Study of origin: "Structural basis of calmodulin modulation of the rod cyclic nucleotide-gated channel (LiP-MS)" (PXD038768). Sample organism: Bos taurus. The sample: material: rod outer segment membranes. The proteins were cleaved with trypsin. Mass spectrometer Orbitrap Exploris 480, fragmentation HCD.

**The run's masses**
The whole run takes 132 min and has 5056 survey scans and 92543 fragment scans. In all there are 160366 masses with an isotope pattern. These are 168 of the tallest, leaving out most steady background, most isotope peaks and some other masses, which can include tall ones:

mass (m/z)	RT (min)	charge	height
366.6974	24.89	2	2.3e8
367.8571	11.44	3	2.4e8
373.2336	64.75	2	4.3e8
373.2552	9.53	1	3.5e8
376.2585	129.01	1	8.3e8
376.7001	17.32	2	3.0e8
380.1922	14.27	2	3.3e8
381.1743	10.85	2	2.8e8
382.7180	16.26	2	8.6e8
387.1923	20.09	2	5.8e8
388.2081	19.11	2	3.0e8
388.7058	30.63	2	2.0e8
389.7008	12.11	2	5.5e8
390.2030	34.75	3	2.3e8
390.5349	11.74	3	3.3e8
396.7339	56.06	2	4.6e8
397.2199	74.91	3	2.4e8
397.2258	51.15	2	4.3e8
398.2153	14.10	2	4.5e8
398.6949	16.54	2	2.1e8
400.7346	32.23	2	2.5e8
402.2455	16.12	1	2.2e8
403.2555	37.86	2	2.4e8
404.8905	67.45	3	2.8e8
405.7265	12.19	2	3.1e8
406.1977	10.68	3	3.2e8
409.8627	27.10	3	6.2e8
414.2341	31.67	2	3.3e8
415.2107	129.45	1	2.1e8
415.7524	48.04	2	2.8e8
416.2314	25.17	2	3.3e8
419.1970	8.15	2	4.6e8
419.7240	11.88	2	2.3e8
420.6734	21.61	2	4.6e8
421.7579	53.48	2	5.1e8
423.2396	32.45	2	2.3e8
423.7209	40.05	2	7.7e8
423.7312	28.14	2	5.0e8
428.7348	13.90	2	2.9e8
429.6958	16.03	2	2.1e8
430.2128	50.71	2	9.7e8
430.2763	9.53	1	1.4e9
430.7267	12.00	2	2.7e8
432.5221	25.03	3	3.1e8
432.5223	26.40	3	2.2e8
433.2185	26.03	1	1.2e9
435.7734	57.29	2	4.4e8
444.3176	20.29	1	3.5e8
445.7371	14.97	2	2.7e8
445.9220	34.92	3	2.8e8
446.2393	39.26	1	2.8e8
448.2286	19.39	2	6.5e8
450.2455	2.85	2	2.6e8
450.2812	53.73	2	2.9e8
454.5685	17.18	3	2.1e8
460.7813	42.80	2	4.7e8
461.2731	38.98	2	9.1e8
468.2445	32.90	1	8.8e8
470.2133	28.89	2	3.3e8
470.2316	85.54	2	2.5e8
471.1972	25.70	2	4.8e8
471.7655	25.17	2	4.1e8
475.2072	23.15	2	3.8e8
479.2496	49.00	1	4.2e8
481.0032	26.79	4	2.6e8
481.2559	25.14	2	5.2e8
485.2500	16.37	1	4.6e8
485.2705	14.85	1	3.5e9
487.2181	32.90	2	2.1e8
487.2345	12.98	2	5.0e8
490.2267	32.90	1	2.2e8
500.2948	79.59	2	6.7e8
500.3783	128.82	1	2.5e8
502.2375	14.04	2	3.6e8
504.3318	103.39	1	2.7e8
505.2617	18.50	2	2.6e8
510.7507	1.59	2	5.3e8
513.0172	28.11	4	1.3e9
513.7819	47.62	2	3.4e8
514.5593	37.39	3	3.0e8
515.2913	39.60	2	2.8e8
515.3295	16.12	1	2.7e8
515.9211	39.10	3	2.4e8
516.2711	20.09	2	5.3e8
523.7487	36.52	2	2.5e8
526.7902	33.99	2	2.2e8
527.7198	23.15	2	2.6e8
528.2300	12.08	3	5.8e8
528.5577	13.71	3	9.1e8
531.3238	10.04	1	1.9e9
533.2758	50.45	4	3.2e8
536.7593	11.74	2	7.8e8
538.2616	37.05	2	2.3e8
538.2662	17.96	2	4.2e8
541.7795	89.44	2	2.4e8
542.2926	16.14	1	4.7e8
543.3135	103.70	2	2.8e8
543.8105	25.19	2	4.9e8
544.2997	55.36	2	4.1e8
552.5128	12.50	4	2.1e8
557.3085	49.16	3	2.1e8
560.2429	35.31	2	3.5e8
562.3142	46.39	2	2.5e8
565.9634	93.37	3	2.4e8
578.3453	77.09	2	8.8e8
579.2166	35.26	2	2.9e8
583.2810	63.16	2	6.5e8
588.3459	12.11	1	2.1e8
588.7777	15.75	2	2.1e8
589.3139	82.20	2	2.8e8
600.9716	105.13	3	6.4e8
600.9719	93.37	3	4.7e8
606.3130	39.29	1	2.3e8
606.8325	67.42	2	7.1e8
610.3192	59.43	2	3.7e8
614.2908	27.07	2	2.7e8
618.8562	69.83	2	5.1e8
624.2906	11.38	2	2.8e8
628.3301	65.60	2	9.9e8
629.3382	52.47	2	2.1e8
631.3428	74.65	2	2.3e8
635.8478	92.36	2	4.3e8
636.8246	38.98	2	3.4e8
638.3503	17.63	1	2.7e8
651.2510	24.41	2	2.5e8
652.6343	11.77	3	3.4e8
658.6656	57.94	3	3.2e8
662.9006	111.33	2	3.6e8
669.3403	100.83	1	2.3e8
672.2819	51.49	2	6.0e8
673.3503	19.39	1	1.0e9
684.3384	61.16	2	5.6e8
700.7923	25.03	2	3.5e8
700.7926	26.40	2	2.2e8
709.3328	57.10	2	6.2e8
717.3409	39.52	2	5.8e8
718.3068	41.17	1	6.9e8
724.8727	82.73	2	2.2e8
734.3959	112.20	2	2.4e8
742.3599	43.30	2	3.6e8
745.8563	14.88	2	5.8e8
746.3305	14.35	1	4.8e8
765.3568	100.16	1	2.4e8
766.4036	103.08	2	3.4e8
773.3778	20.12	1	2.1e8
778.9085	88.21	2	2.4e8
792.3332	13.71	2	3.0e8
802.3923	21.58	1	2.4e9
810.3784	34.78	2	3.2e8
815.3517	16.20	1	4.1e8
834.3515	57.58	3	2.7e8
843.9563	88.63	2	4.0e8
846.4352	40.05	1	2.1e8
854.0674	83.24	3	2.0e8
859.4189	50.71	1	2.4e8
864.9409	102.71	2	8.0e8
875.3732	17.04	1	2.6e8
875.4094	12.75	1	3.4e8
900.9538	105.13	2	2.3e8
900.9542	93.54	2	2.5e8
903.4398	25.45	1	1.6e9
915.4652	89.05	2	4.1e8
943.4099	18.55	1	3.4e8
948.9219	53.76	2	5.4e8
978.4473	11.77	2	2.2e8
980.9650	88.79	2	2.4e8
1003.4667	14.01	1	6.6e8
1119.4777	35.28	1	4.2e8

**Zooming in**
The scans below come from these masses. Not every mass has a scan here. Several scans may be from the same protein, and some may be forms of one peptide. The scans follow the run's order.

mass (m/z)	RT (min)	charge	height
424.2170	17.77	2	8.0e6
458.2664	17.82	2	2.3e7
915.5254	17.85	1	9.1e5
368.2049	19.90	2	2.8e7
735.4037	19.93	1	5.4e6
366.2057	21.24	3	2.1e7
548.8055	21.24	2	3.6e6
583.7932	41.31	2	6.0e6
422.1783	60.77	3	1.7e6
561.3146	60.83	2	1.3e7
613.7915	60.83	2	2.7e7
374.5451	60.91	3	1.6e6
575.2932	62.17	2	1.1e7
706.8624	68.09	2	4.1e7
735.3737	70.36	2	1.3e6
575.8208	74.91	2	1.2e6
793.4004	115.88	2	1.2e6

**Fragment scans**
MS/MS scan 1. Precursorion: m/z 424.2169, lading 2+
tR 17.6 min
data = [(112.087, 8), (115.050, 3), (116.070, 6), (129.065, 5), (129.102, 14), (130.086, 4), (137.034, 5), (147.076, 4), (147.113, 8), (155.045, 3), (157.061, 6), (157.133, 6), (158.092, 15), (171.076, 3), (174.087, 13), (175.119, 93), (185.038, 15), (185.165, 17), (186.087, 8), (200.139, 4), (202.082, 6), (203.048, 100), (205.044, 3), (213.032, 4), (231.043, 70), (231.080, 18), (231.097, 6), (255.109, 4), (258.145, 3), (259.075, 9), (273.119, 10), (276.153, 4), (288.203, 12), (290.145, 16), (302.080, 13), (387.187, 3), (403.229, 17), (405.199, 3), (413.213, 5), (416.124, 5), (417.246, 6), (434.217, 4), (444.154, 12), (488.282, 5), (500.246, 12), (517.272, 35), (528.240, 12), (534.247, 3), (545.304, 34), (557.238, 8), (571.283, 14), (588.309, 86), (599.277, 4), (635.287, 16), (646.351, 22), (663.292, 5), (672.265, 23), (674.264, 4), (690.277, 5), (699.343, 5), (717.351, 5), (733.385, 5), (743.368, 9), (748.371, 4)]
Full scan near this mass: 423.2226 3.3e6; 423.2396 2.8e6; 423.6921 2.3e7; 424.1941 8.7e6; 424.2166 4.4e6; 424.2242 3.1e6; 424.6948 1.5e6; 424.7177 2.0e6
Matched peaks:
- immonium R-NH3, 112.09
- y1-NH3, 158.09
- a2, 174.09
- y1, 175.12
- b2, 202.08
- y2, 288.20
- y3, 417.25
- y4, 488.28
- y5, 545.30
- y6, 646.35
- y7, 733.39
Top candidate: NSTGAELR
Match confidence: 95%
From: Synaptotagmin-1 (SYT1, P48018) (or a close relative)

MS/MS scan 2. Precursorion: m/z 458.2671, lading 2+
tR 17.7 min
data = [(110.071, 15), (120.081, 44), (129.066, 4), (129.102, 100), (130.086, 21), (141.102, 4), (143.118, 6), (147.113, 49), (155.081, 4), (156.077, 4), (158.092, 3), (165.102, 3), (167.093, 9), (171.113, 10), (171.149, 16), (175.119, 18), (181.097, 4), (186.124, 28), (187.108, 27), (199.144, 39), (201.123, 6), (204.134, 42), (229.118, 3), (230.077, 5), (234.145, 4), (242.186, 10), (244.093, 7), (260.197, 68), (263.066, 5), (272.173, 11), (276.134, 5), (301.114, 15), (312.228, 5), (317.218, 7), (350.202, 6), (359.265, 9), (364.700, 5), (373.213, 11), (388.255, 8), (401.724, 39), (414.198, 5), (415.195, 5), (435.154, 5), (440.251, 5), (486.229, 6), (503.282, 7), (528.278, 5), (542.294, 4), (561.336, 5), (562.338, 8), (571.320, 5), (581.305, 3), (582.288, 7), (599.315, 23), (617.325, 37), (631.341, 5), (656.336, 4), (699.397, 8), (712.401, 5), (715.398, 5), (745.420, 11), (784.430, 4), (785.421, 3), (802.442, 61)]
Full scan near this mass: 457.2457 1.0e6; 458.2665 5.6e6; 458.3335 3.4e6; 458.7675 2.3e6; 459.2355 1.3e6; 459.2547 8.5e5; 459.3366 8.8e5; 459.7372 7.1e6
Matched peaks:
- y1-H2O, 129.10
- y1-NH3, 130.09
- a2, 143.12
- y1, 147.11
- b2, 171.11
- y2-H2O, 186.12
- y2-NH3, 187.11
- y2, 204.13
- int. ND, 230.08
- int. NDA, 301.11
- y3, 317.22
- y7-NH3(2+), 364.70
- y7(2+), 373.21
- y4, 388.26
- y8(2+), 401.72
- int. NDAI, 414.20
- int. GKND, 415.20
- y5, 503.28
- b5, 528.28
- a6, 571.32
- b6-H2O, 581.31
- b6-NH3, 582.29
- b6, 599.32
- y6, 617.33
- b7, 712.40
- y7, 745.42
- y8-H2O, 784.43
- y8-NH3, 785.42
- y8, 802.44
Top candidate: IGKNDAIGK
Match confidence: 99%
From: Synaptotagmin-1 (SYT1, P48018)

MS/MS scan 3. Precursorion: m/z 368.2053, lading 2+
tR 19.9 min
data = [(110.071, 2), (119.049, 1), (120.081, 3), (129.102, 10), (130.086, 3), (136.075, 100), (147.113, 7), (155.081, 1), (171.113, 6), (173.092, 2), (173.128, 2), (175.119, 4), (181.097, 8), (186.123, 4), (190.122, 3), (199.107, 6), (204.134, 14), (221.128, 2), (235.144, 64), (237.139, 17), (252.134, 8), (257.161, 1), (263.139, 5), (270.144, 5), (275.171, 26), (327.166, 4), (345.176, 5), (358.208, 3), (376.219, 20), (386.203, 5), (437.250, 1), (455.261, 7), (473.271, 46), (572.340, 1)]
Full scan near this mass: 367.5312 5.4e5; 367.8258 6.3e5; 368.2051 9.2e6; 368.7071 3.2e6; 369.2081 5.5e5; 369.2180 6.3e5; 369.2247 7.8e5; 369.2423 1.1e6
Matched peaks:
- y1-H2O, 129.10
- y1-NH3, 130.09
- immonium Y, 136.08
- y1, 147.11
- int. TA-H2O, 155.08
- int. PT-CO, 171.11
- int. TA, 173.09
- int. PT-H2O, 181.10
- y2-H2O, 186.12
- int. PT, 199.11
- y2, 204.13
- a2, 235.14
- y5(2+), 237.14
- int. PTA-H2O, 252.13
- y3-H2O, 257.16
- b2, 263.14
- int. PTA, 270.14
- y3, 275.17
- int. PTAG, 327.17
- y4-H2O, 358.21
- y4, 376.22
- y5-H2O, 455.26
- y5, 473.27
- y6, 572.34
Top candidate: YVPTAGK
Match confidence: 99%
From: Synaptotagmin-1 (SYT1, P48018)

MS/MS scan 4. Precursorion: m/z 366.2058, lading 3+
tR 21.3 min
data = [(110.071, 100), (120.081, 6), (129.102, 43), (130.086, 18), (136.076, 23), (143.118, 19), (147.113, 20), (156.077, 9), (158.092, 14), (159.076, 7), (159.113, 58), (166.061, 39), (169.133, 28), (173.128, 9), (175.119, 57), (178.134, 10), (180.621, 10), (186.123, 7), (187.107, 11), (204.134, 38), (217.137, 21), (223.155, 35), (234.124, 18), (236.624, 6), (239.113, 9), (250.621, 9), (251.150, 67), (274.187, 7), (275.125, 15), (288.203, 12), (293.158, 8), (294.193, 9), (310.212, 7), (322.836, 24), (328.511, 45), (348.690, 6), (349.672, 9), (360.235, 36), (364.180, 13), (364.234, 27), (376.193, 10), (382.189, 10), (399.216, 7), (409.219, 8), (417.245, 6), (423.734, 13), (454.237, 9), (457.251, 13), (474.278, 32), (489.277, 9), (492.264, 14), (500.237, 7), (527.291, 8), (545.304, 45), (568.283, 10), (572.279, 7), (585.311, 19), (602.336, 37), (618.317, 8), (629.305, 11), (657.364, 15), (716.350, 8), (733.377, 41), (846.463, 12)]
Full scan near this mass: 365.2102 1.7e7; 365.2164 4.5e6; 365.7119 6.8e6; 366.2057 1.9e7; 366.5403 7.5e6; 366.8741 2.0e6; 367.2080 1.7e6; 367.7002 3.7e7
Matched peaks:
- immonium H, 110.07
- y1-NH3, 158.09
- y1, 175.12
- y3(2+), 180.62
- int. GK, 186.12
- a2, 223.16
- b2, 251.15
- y5-NH3(2+), 293.16
- y8(3+), 328.51
- y3, 360.24
- b3, 364.23
- int. HLM, 382.19
- y7(2+), 423.73
- y4-NH3, 457.25
- y4, 474.28
- y8(2+), 492.26
- y5-NH3, 585.31
- y5, 602.34
- y6-NH3, 716.35
- y6, 733.38
- y7, 846.46
Top candidate: IHLMQNGKR
Match confidence: 99%
From: Synaptotagmin-1 (SYT1, P48018)

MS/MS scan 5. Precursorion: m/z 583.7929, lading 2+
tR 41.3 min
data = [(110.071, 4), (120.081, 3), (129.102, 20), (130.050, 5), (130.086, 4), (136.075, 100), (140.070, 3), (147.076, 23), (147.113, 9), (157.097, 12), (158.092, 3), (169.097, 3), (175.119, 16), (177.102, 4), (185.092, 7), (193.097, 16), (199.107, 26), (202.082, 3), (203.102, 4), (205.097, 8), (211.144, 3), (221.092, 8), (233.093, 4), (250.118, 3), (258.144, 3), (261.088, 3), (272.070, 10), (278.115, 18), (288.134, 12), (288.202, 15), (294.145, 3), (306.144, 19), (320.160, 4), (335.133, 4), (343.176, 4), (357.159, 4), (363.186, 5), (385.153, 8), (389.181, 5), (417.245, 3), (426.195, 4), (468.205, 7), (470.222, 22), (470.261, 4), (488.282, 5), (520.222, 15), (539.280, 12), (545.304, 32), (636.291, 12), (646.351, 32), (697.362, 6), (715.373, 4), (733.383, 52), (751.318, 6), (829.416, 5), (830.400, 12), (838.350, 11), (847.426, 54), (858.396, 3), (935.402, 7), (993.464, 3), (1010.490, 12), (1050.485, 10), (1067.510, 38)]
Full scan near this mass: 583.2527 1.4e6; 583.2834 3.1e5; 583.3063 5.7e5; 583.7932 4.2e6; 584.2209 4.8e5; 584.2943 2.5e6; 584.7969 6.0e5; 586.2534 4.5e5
Compared with scan 1, the neutral mass is about 319.15 Da heavier. Shared peaks include that scan's y1, y2, y3, y4, y5, y6 and y7.
Matched peaks:
- a2, 129.10
- immonium Y, 136.08
- b2, 157.10
- y1-NH3, 158.09
- y1, 175.12
- int. GY-CO, 193.10
- int. NS, 202.08
- int. GY, 221.09
- int. YN-CO, 250.12
- int. YN, 278.12
- y2, 288.20
- b3, 320.16
- int. GYN, 335.13
- y3, 417.25
- y4, 488.28
- y5, 545.30
- y6, 646.35
- y7-H2O, 715.37
- y7, 733.38
- y8-H2O, 829.42
- y8-NH3, 830.40
- y8, 847.43
- y9-NH3, 993.46
- y9, 1010.49
- y10-NH3, 1050.49
- y10, 1067.51
Top candidate: VGYNSTGAELR
Match confidence: 99%
From: Synaptotagmin-1 (SYT1, P48018)

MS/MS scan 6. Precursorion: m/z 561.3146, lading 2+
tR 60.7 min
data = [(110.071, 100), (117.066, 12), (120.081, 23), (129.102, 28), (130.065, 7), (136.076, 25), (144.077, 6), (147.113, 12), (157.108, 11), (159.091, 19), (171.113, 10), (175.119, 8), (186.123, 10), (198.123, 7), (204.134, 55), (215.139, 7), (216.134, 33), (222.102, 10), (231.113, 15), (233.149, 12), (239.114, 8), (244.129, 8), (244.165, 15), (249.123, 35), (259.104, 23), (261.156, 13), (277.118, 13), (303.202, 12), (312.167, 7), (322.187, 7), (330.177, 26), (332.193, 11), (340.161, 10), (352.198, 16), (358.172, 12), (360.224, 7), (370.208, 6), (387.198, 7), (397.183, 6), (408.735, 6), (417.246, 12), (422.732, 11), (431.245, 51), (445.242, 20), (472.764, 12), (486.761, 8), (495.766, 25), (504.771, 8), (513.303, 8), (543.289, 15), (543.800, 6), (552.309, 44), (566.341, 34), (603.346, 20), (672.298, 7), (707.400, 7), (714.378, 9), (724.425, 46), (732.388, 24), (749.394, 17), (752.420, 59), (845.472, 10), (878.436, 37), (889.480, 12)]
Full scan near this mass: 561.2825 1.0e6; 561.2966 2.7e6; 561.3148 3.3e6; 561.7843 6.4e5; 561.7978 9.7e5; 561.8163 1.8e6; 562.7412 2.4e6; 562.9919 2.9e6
Matched peaks:
- immonium H, 110.07
- immonium W, 159.09
- y2-H2O, 215.14
- y2, 233.15
- y3-H2O, 352.20
- y3, 370.21
- b7(2+), 445.24
- b8-H2O(2+), 486.76
- b8(2+), 495.77
- prec-H2O(2+), 552.31
- b5, 566.34
- a6, 724.43
- b6, 752.42
- b7, 889.48
Top candidate: RPIAQWHTL
Match confidence: 95%
From: Synaptotagmin-1 (SYT1, P48018)

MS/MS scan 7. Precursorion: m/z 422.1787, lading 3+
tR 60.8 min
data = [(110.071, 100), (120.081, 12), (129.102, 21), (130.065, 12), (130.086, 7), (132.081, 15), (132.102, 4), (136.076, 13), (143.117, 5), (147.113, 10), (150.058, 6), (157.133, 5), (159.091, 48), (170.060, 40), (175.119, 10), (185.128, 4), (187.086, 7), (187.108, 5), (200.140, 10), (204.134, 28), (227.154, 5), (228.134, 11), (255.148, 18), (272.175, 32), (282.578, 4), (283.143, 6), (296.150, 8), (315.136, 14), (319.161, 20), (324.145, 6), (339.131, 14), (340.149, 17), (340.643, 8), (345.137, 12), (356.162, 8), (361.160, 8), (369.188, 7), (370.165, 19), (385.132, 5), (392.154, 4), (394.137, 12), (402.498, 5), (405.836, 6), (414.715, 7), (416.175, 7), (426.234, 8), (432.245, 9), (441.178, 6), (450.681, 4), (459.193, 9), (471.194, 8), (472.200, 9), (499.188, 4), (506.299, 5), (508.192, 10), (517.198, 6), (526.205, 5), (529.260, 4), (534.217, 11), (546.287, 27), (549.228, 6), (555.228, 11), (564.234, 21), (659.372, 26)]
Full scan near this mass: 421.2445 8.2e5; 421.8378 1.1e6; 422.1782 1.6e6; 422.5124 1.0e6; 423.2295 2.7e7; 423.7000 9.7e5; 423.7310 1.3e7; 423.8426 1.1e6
Matched peaks:
- immonium H, 110.07
- immonium W, 159.09
- y1, 175.12
- y2, 272.18
- b4(2+), 282.58
- a2, 296.15
- b2, 324.15
- y3-NH3, 369.19
- prec-H2O(3+), 416.18
- y8(2+), 471.19
- y9-H2O(2+), 555.23
- y9(2+), 564.23
Top candidate: HWSDMLANPR with a calcium ion in place of two protons (+37.947 Da); the site is not settled
Match confidence: 90%
From: Synaptotagmin-1 (SYT1, P48018)

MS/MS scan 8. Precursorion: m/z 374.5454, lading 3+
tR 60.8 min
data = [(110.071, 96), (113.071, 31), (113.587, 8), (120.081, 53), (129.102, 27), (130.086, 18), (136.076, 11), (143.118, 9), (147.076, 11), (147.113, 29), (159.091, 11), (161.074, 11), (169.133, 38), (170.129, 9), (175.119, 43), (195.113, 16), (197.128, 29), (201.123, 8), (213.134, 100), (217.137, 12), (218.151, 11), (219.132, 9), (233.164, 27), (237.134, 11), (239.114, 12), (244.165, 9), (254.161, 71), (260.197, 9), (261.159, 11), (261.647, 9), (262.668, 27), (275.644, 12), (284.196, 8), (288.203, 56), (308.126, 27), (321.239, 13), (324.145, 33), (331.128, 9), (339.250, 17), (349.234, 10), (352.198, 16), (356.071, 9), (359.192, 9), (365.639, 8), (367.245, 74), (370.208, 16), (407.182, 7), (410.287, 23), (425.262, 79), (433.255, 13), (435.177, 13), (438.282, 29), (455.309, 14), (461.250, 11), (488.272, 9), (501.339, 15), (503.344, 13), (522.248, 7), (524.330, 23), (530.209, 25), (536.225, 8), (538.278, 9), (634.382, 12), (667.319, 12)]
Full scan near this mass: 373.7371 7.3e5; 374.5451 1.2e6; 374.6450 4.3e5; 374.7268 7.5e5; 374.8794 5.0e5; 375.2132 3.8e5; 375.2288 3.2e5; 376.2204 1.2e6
Matched peaks:
- immonium H, 110.07
- immonium W, 159.09
- b3-H2O(2+), 175.12
- b2-NH3, 237.13
- b2, 254.16
- a3, 339.25
- b3-H2O, 349.23
- y3-H2O, 352.20
- b3, 367.25
- y3, 370.21
- a4, 410.29
- b4, 438.28
- y4-H2O, 538.28
- y5-NH3, 667.32
Top candidate: RPIAQWHTL
Match confidence: 95%
From: Synaptotagmin-1 (SYT1, P48018)

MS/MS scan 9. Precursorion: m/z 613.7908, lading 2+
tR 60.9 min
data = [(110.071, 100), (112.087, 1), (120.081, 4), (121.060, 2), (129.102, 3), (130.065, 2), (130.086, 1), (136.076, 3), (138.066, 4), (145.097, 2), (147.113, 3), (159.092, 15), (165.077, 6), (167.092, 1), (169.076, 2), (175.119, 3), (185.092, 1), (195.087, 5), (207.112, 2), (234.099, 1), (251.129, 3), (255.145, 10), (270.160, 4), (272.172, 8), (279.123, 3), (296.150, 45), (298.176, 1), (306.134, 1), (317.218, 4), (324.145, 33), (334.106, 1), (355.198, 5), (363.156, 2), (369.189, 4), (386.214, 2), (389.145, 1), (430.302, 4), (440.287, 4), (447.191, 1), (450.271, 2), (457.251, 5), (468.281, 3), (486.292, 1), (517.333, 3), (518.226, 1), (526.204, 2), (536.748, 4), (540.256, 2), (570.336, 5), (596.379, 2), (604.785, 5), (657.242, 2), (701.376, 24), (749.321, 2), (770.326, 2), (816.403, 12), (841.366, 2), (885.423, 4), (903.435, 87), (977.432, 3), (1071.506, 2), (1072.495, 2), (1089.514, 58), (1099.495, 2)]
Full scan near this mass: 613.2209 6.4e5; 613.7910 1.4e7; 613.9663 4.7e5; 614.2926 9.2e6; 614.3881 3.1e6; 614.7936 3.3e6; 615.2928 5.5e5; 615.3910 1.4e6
Compared with scan 7, this peptide measures about 37.95 Da lighter. The peaks in common include that scan's b2, y1 and y2.
Matched peaks:
- immonium H, 110.07
- immonium R-NH3, 112.09
- immonium W, 159.09
- y1, 175.12
- y2-NH3, 255.15
- y2, 272.17
- a2, 296.15
- b2-H2O, 306.13
- b2, 324.15
- int. SDM, 334.11
- y3-NH3, 369.19
- y3, 386.21
- int. WSD, 389.15
- int. SDML, 447.19
- y4, 457.25
- b9-NH3(2+), 518.23
- b4, 526.20
- y9-NH3(2+), 536.75
- y5, 570.34
- prec-H2O(2+), 604.79
- b5, 657.24
- y6, 701.38
- b6, 770.33
- y7, 816.40
- b7, 841.37
- y8-H2O, 885.42
- y8, 903.44
- y9-H2O, 1071.51
- y9-NH3, 1072.50
- y9, 1089.51
Top candidate: HWSDMLANPR
Match confidence: 99%
From: Synaptotagmin-1 (SYT1, P48018)

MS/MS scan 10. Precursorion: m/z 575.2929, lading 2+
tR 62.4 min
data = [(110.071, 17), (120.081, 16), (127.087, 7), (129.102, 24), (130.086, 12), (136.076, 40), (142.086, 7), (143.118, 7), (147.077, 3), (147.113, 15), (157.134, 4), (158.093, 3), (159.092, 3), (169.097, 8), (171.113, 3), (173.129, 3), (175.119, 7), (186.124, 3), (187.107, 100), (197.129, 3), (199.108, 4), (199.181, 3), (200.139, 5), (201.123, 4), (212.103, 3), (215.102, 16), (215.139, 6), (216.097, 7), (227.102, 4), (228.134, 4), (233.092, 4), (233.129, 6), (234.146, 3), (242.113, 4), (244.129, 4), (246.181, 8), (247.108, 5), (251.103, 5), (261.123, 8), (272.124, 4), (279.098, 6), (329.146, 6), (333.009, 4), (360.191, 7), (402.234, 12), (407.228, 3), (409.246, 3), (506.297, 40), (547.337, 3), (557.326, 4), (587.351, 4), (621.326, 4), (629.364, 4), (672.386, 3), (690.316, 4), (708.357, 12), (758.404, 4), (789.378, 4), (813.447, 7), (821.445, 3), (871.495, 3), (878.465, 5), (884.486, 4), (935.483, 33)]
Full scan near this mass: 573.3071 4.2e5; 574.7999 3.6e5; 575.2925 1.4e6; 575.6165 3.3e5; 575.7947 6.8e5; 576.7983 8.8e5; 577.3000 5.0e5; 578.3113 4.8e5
Matched peaks:
- y1-H2O, 129.10
- y1-NH3, 130.09
- immonium Y, 136.08
- int. GL-CO, 143.12
- y1, 147.11
- int. GL, 171.11
- int. LS-CO, 173.13
- a2, 187.11
- int. LS, 201.12
- b2, 215.10
- int. GGL, 228.13
- int. PY-CO, 233.13
- a3, 244.13
- y2, 246.18
- int. PY, 261.12
- b3, 272.12
- b4, 329.15
- int. PYV, 360.19
- y3, 409.25
- y4, 506.30
- y5, 621.33
- y6, 708.36
- y7, 821.45
- y8, 878.47
- y9, 935.48
Top candidate: DVGGLSDPYVK
Match confidence: 99%
From: Synaptotagmin-1 (SYT1, P48018)

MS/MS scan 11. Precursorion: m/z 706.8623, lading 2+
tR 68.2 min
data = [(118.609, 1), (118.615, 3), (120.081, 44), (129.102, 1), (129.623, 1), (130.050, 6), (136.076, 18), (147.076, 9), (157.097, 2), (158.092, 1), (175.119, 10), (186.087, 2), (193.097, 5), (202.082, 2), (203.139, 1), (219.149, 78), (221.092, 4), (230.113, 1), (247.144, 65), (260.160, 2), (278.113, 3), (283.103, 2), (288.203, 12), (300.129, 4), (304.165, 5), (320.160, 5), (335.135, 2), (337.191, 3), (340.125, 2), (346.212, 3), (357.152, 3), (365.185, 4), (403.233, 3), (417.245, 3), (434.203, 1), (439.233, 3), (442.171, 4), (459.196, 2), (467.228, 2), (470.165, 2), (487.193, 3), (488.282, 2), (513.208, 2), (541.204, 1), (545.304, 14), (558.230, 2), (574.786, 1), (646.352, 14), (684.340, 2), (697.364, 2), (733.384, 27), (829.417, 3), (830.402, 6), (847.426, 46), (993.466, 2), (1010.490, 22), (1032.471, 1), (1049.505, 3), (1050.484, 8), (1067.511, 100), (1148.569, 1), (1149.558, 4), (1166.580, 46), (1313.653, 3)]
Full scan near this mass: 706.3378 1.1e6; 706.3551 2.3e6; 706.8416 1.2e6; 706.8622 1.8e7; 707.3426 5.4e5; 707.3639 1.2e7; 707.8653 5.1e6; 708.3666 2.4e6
Compared with scan 5, this peptide measures about 246.14 Da heavier. The peaks in common include scan 5's y3, y4, y5, y6, y7, y8, y9 and y10. Shifted by that mass: scan 5's b2 to 403.23 (b4 here).
Matched peaks:
- immonium F, 120.08
- int. VG-CO, 129.10
- immonium Y, 136.08
- int. VG, 157.10
- y1-NH3, 158.09
- y1, 175.12
- int. GY-CO, 193.10
- int. NS, 202.08
- a2, 219.15
- int. GY, 221.09
- int. TGA, 230.11
- b2, 247.14
- int. YN, 278.11
- y2, 288.20
- int. FVG, 304.17
- int. VGY, 320.16
- int. GYN, 335.14
- b3, 346.21
- b4, 403.23
- y3, 417.25
- int. VGYN, 434.20
- int. FVGY, 467.23
- y4, 488.28
- y5, 545.30
- y11-H2O(2+), 574.79
- y6, 646.35
- y7, 733.38
- y8-H2O, 829.42
- y8-NH3, 830.40
- y8, 847.43
- y9-NH3, 993.47
- y9, 1010.49
- y10-H2O, 1049.51
- y10-NH3, 1050.48
- y10, 1067.51
- y11-H2O, 1148.57
- y11-NH3, 1149.56
- y11, 1166.58
- y12, 1313.65
Top candidate: VFVGYNSTGAELR
Match confidence: 99%
From: Synaptotagmin-1 (SYT1, P48018)

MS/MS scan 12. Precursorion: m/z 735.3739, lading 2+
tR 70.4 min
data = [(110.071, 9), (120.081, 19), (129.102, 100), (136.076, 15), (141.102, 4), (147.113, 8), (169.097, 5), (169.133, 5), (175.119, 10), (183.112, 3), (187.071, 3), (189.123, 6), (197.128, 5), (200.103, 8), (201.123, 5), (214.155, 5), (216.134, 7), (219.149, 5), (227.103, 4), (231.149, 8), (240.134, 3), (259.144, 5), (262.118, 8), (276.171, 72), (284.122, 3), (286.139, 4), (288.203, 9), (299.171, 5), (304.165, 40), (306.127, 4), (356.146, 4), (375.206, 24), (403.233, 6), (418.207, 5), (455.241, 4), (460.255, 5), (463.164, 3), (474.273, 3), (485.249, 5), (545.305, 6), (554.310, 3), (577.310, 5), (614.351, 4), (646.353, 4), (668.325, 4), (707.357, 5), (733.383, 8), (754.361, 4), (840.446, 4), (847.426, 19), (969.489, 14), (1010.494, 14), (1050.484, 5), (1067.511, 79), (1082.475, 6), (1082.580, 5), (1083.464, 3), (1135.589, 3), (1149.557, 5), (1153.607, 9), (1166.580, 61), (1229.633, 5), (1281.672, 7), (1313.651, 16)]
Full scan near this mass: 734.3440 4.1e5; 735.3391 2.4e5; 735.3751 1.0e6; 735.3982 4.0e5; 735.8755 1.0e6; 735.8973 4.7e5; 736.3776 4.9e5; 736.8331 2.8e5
Compared with scan 11, this peptide measures about 57.02 Da heavier. Recurring here: that scan's y5, y6, y7, y8, y9, y10, y11 and y12. Shifted by that mass: scan 11's b2 to 304.17, b3 to 403.23, b4 to 460.26.
Matched peaks:
- immonium F, 120.08
- a1, 129.10
- immonium Y, 136.08
- y1, 175.12
- a2, 276.17
- y2, 288.20
- b2, 304.17
- b3, 403.23
- b4, 460.26
- y5, 545.31
- y6, 646.35
- y7, 733.38
- y8, 847.43
- y9, 1010.49
- y10-NH3, 1050.48
- y10, 1067.51
- y11-NH3, 1149.56
- y11, 1166.58
- y12, 1313.65
Top candidate: (cam)-VFVGYNSTGAELR
Match confidence: 80%
Lower-ranked matches: anything else (20%)
From: Synaptotagmin-1 (SYT1, P48018), if the peptide is right

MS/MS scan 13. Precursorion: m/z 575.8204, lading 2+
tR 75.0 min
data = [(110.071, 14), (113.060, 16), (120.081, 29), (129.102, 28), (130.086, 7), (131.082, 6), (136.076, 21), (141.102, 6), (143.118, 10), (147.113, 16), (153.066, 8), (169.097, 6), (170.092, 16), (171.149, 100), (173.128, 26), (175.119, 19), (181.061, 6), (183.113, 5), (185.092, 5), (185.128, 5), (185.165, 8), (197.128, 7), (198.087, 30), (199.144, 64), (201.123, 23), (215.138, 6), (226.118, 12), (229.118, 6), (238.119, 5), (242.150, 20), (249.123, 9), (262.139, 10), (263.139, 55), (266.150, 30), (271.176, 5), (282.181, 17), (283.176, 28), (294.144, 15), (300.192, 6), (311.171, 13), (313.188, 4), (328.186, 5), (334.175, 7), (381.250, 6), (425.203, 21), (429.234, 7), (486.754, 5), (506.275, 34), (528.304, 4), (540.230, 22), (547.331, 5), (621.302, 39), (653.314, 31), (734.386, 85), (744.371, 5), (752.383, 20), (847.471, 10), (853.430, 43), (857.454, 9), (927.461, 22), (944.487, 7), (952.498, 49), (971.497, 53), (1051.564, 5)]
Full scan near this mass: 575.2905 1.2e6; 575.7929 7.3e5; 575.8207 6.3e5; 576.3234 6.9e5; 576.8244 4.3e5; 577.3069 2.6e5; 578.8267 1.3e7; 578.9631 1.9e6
Matched peaks:
- y1-H2O, 129.10
- y1-NH3, 130.09
- immonium Y, 136.08
- y1, 147.11
- a2, 171.15
- int. VT-CO, 173.13
- int. VT-H2O, 183.11
- b2, 199.14
- int. VT, 201.12
- int. LD, 229.12
- y2, 262.14
- int. VVT-H2O, 282.18
- int. VVT, 300.19
- int. VLD, 328.19
- b4-H2O, 381.25
- y3, 425.20
- int. TVLD, 429.23
- y4, 540.23
- y5, 653.31
- y6, 752.38
- y7, 853.43
- y8, 952.50
- y9, 1051.56
Top candidate: VVVTVLDYDK
Match confidence: 99%
From: Synaptotagmin-1 (SYT1, P48018)

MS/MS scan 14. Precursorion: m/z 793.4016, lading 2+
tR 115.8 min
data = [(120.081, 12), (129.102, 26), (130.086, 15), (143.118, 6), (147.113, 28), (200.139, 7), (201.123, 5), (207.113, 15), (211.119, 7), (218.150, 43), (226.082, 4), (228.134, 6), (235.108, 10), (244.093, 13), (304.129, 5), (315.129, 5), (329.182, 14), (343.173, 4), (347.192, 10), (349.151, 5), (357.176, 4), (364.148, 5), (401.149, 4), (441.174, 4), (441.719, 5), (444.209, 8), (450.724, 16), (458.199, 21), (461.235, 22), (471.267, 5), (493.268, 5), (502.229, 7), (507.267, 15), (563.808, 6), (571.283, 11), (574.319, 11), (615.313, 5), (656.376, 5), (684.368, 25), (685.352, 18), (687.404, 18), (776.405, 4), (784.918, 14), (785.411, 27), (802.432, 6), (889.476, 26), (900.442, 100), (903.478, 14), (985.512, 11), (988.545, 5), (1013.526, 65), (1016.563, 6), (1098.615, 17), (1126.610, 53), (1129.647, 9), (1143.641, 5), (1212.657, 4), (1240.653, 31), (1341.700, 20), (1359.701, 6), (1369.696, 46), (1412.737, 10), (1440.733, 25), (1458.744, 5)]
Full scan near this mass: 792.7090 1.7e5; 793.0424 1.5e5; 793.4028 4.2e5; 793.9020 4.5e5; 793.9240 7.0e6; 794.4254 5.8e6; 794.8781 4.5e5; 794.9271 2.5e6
Matched peaks:
- immonium F, 120.08
- y1-H2O, 129.10
- y1-NH3, 130.09
- y1, 147.11
- a2, 207.11
- b2, 235.11
- b3-H2O, 304.13
- y7, 889.48
- y8, 988.55
Top candidate: SFSFEVPFEQIQK
Match confidence: 65%
Lower-ranked matches: anything else (35%)
From: Synaptotagmin-1 (SYT1, P48018), if the peptide is right

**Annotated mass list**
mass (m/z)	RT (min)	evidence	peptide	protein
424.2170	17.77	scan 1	NSTGAELR	SYT1 (or a close relative)
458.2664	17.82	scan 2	IGKNDAIGK	SYT1
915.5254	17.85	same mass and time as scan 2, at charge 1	IGKNDAIGK	SYT1
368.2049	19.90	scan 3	YVPTAGK	SYT1
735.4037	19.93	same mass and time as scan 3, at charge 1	YVPTAGK	SYT1
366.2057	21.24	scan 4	IHLMQNGKR	SYT1
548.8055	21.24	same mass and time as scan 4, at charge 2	IHLMQNGKR	SYT1
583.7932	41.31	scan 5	VGYNSTGAELR	SYT1
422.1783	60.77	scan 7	HWSDMLANPR with a calcium ion in place of two protons (+37.947 Da); the site is not settled	SYT1
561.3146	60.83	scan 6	RPIAQWHTL	SYT1
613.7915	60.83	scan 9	HWSDMLANPR	SYT1
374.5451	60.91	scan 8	RPIAQWHTL	SYT1
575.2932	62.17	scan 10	DVGGLSDPYVK	SYT1
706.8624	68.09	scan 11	VFVGYNSTGAELR	SYT1
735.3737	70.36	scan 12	(cam)-VFVGYNSTGAELR (uncertain)	SYT1, if the peptide is right
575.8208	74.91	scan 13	VVVTVLDYDK	SYT1
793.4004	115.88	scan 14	SFSFEVPFEQIQK (uncertain)	SYT1, if the peptide is right

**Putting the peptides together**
- Scans 1, 2, 3, 4, 5, 6, 7, 8, 9, 10, 11 and 13: 10 peptides of Synaptotagmin-1 (SYT1, P48018). These scans cover residues 283-289, 304-323 and 358-408 of its 422 residues. 1 of the peptides could also come from a close relative. Scans 12 and 14 may belong here too.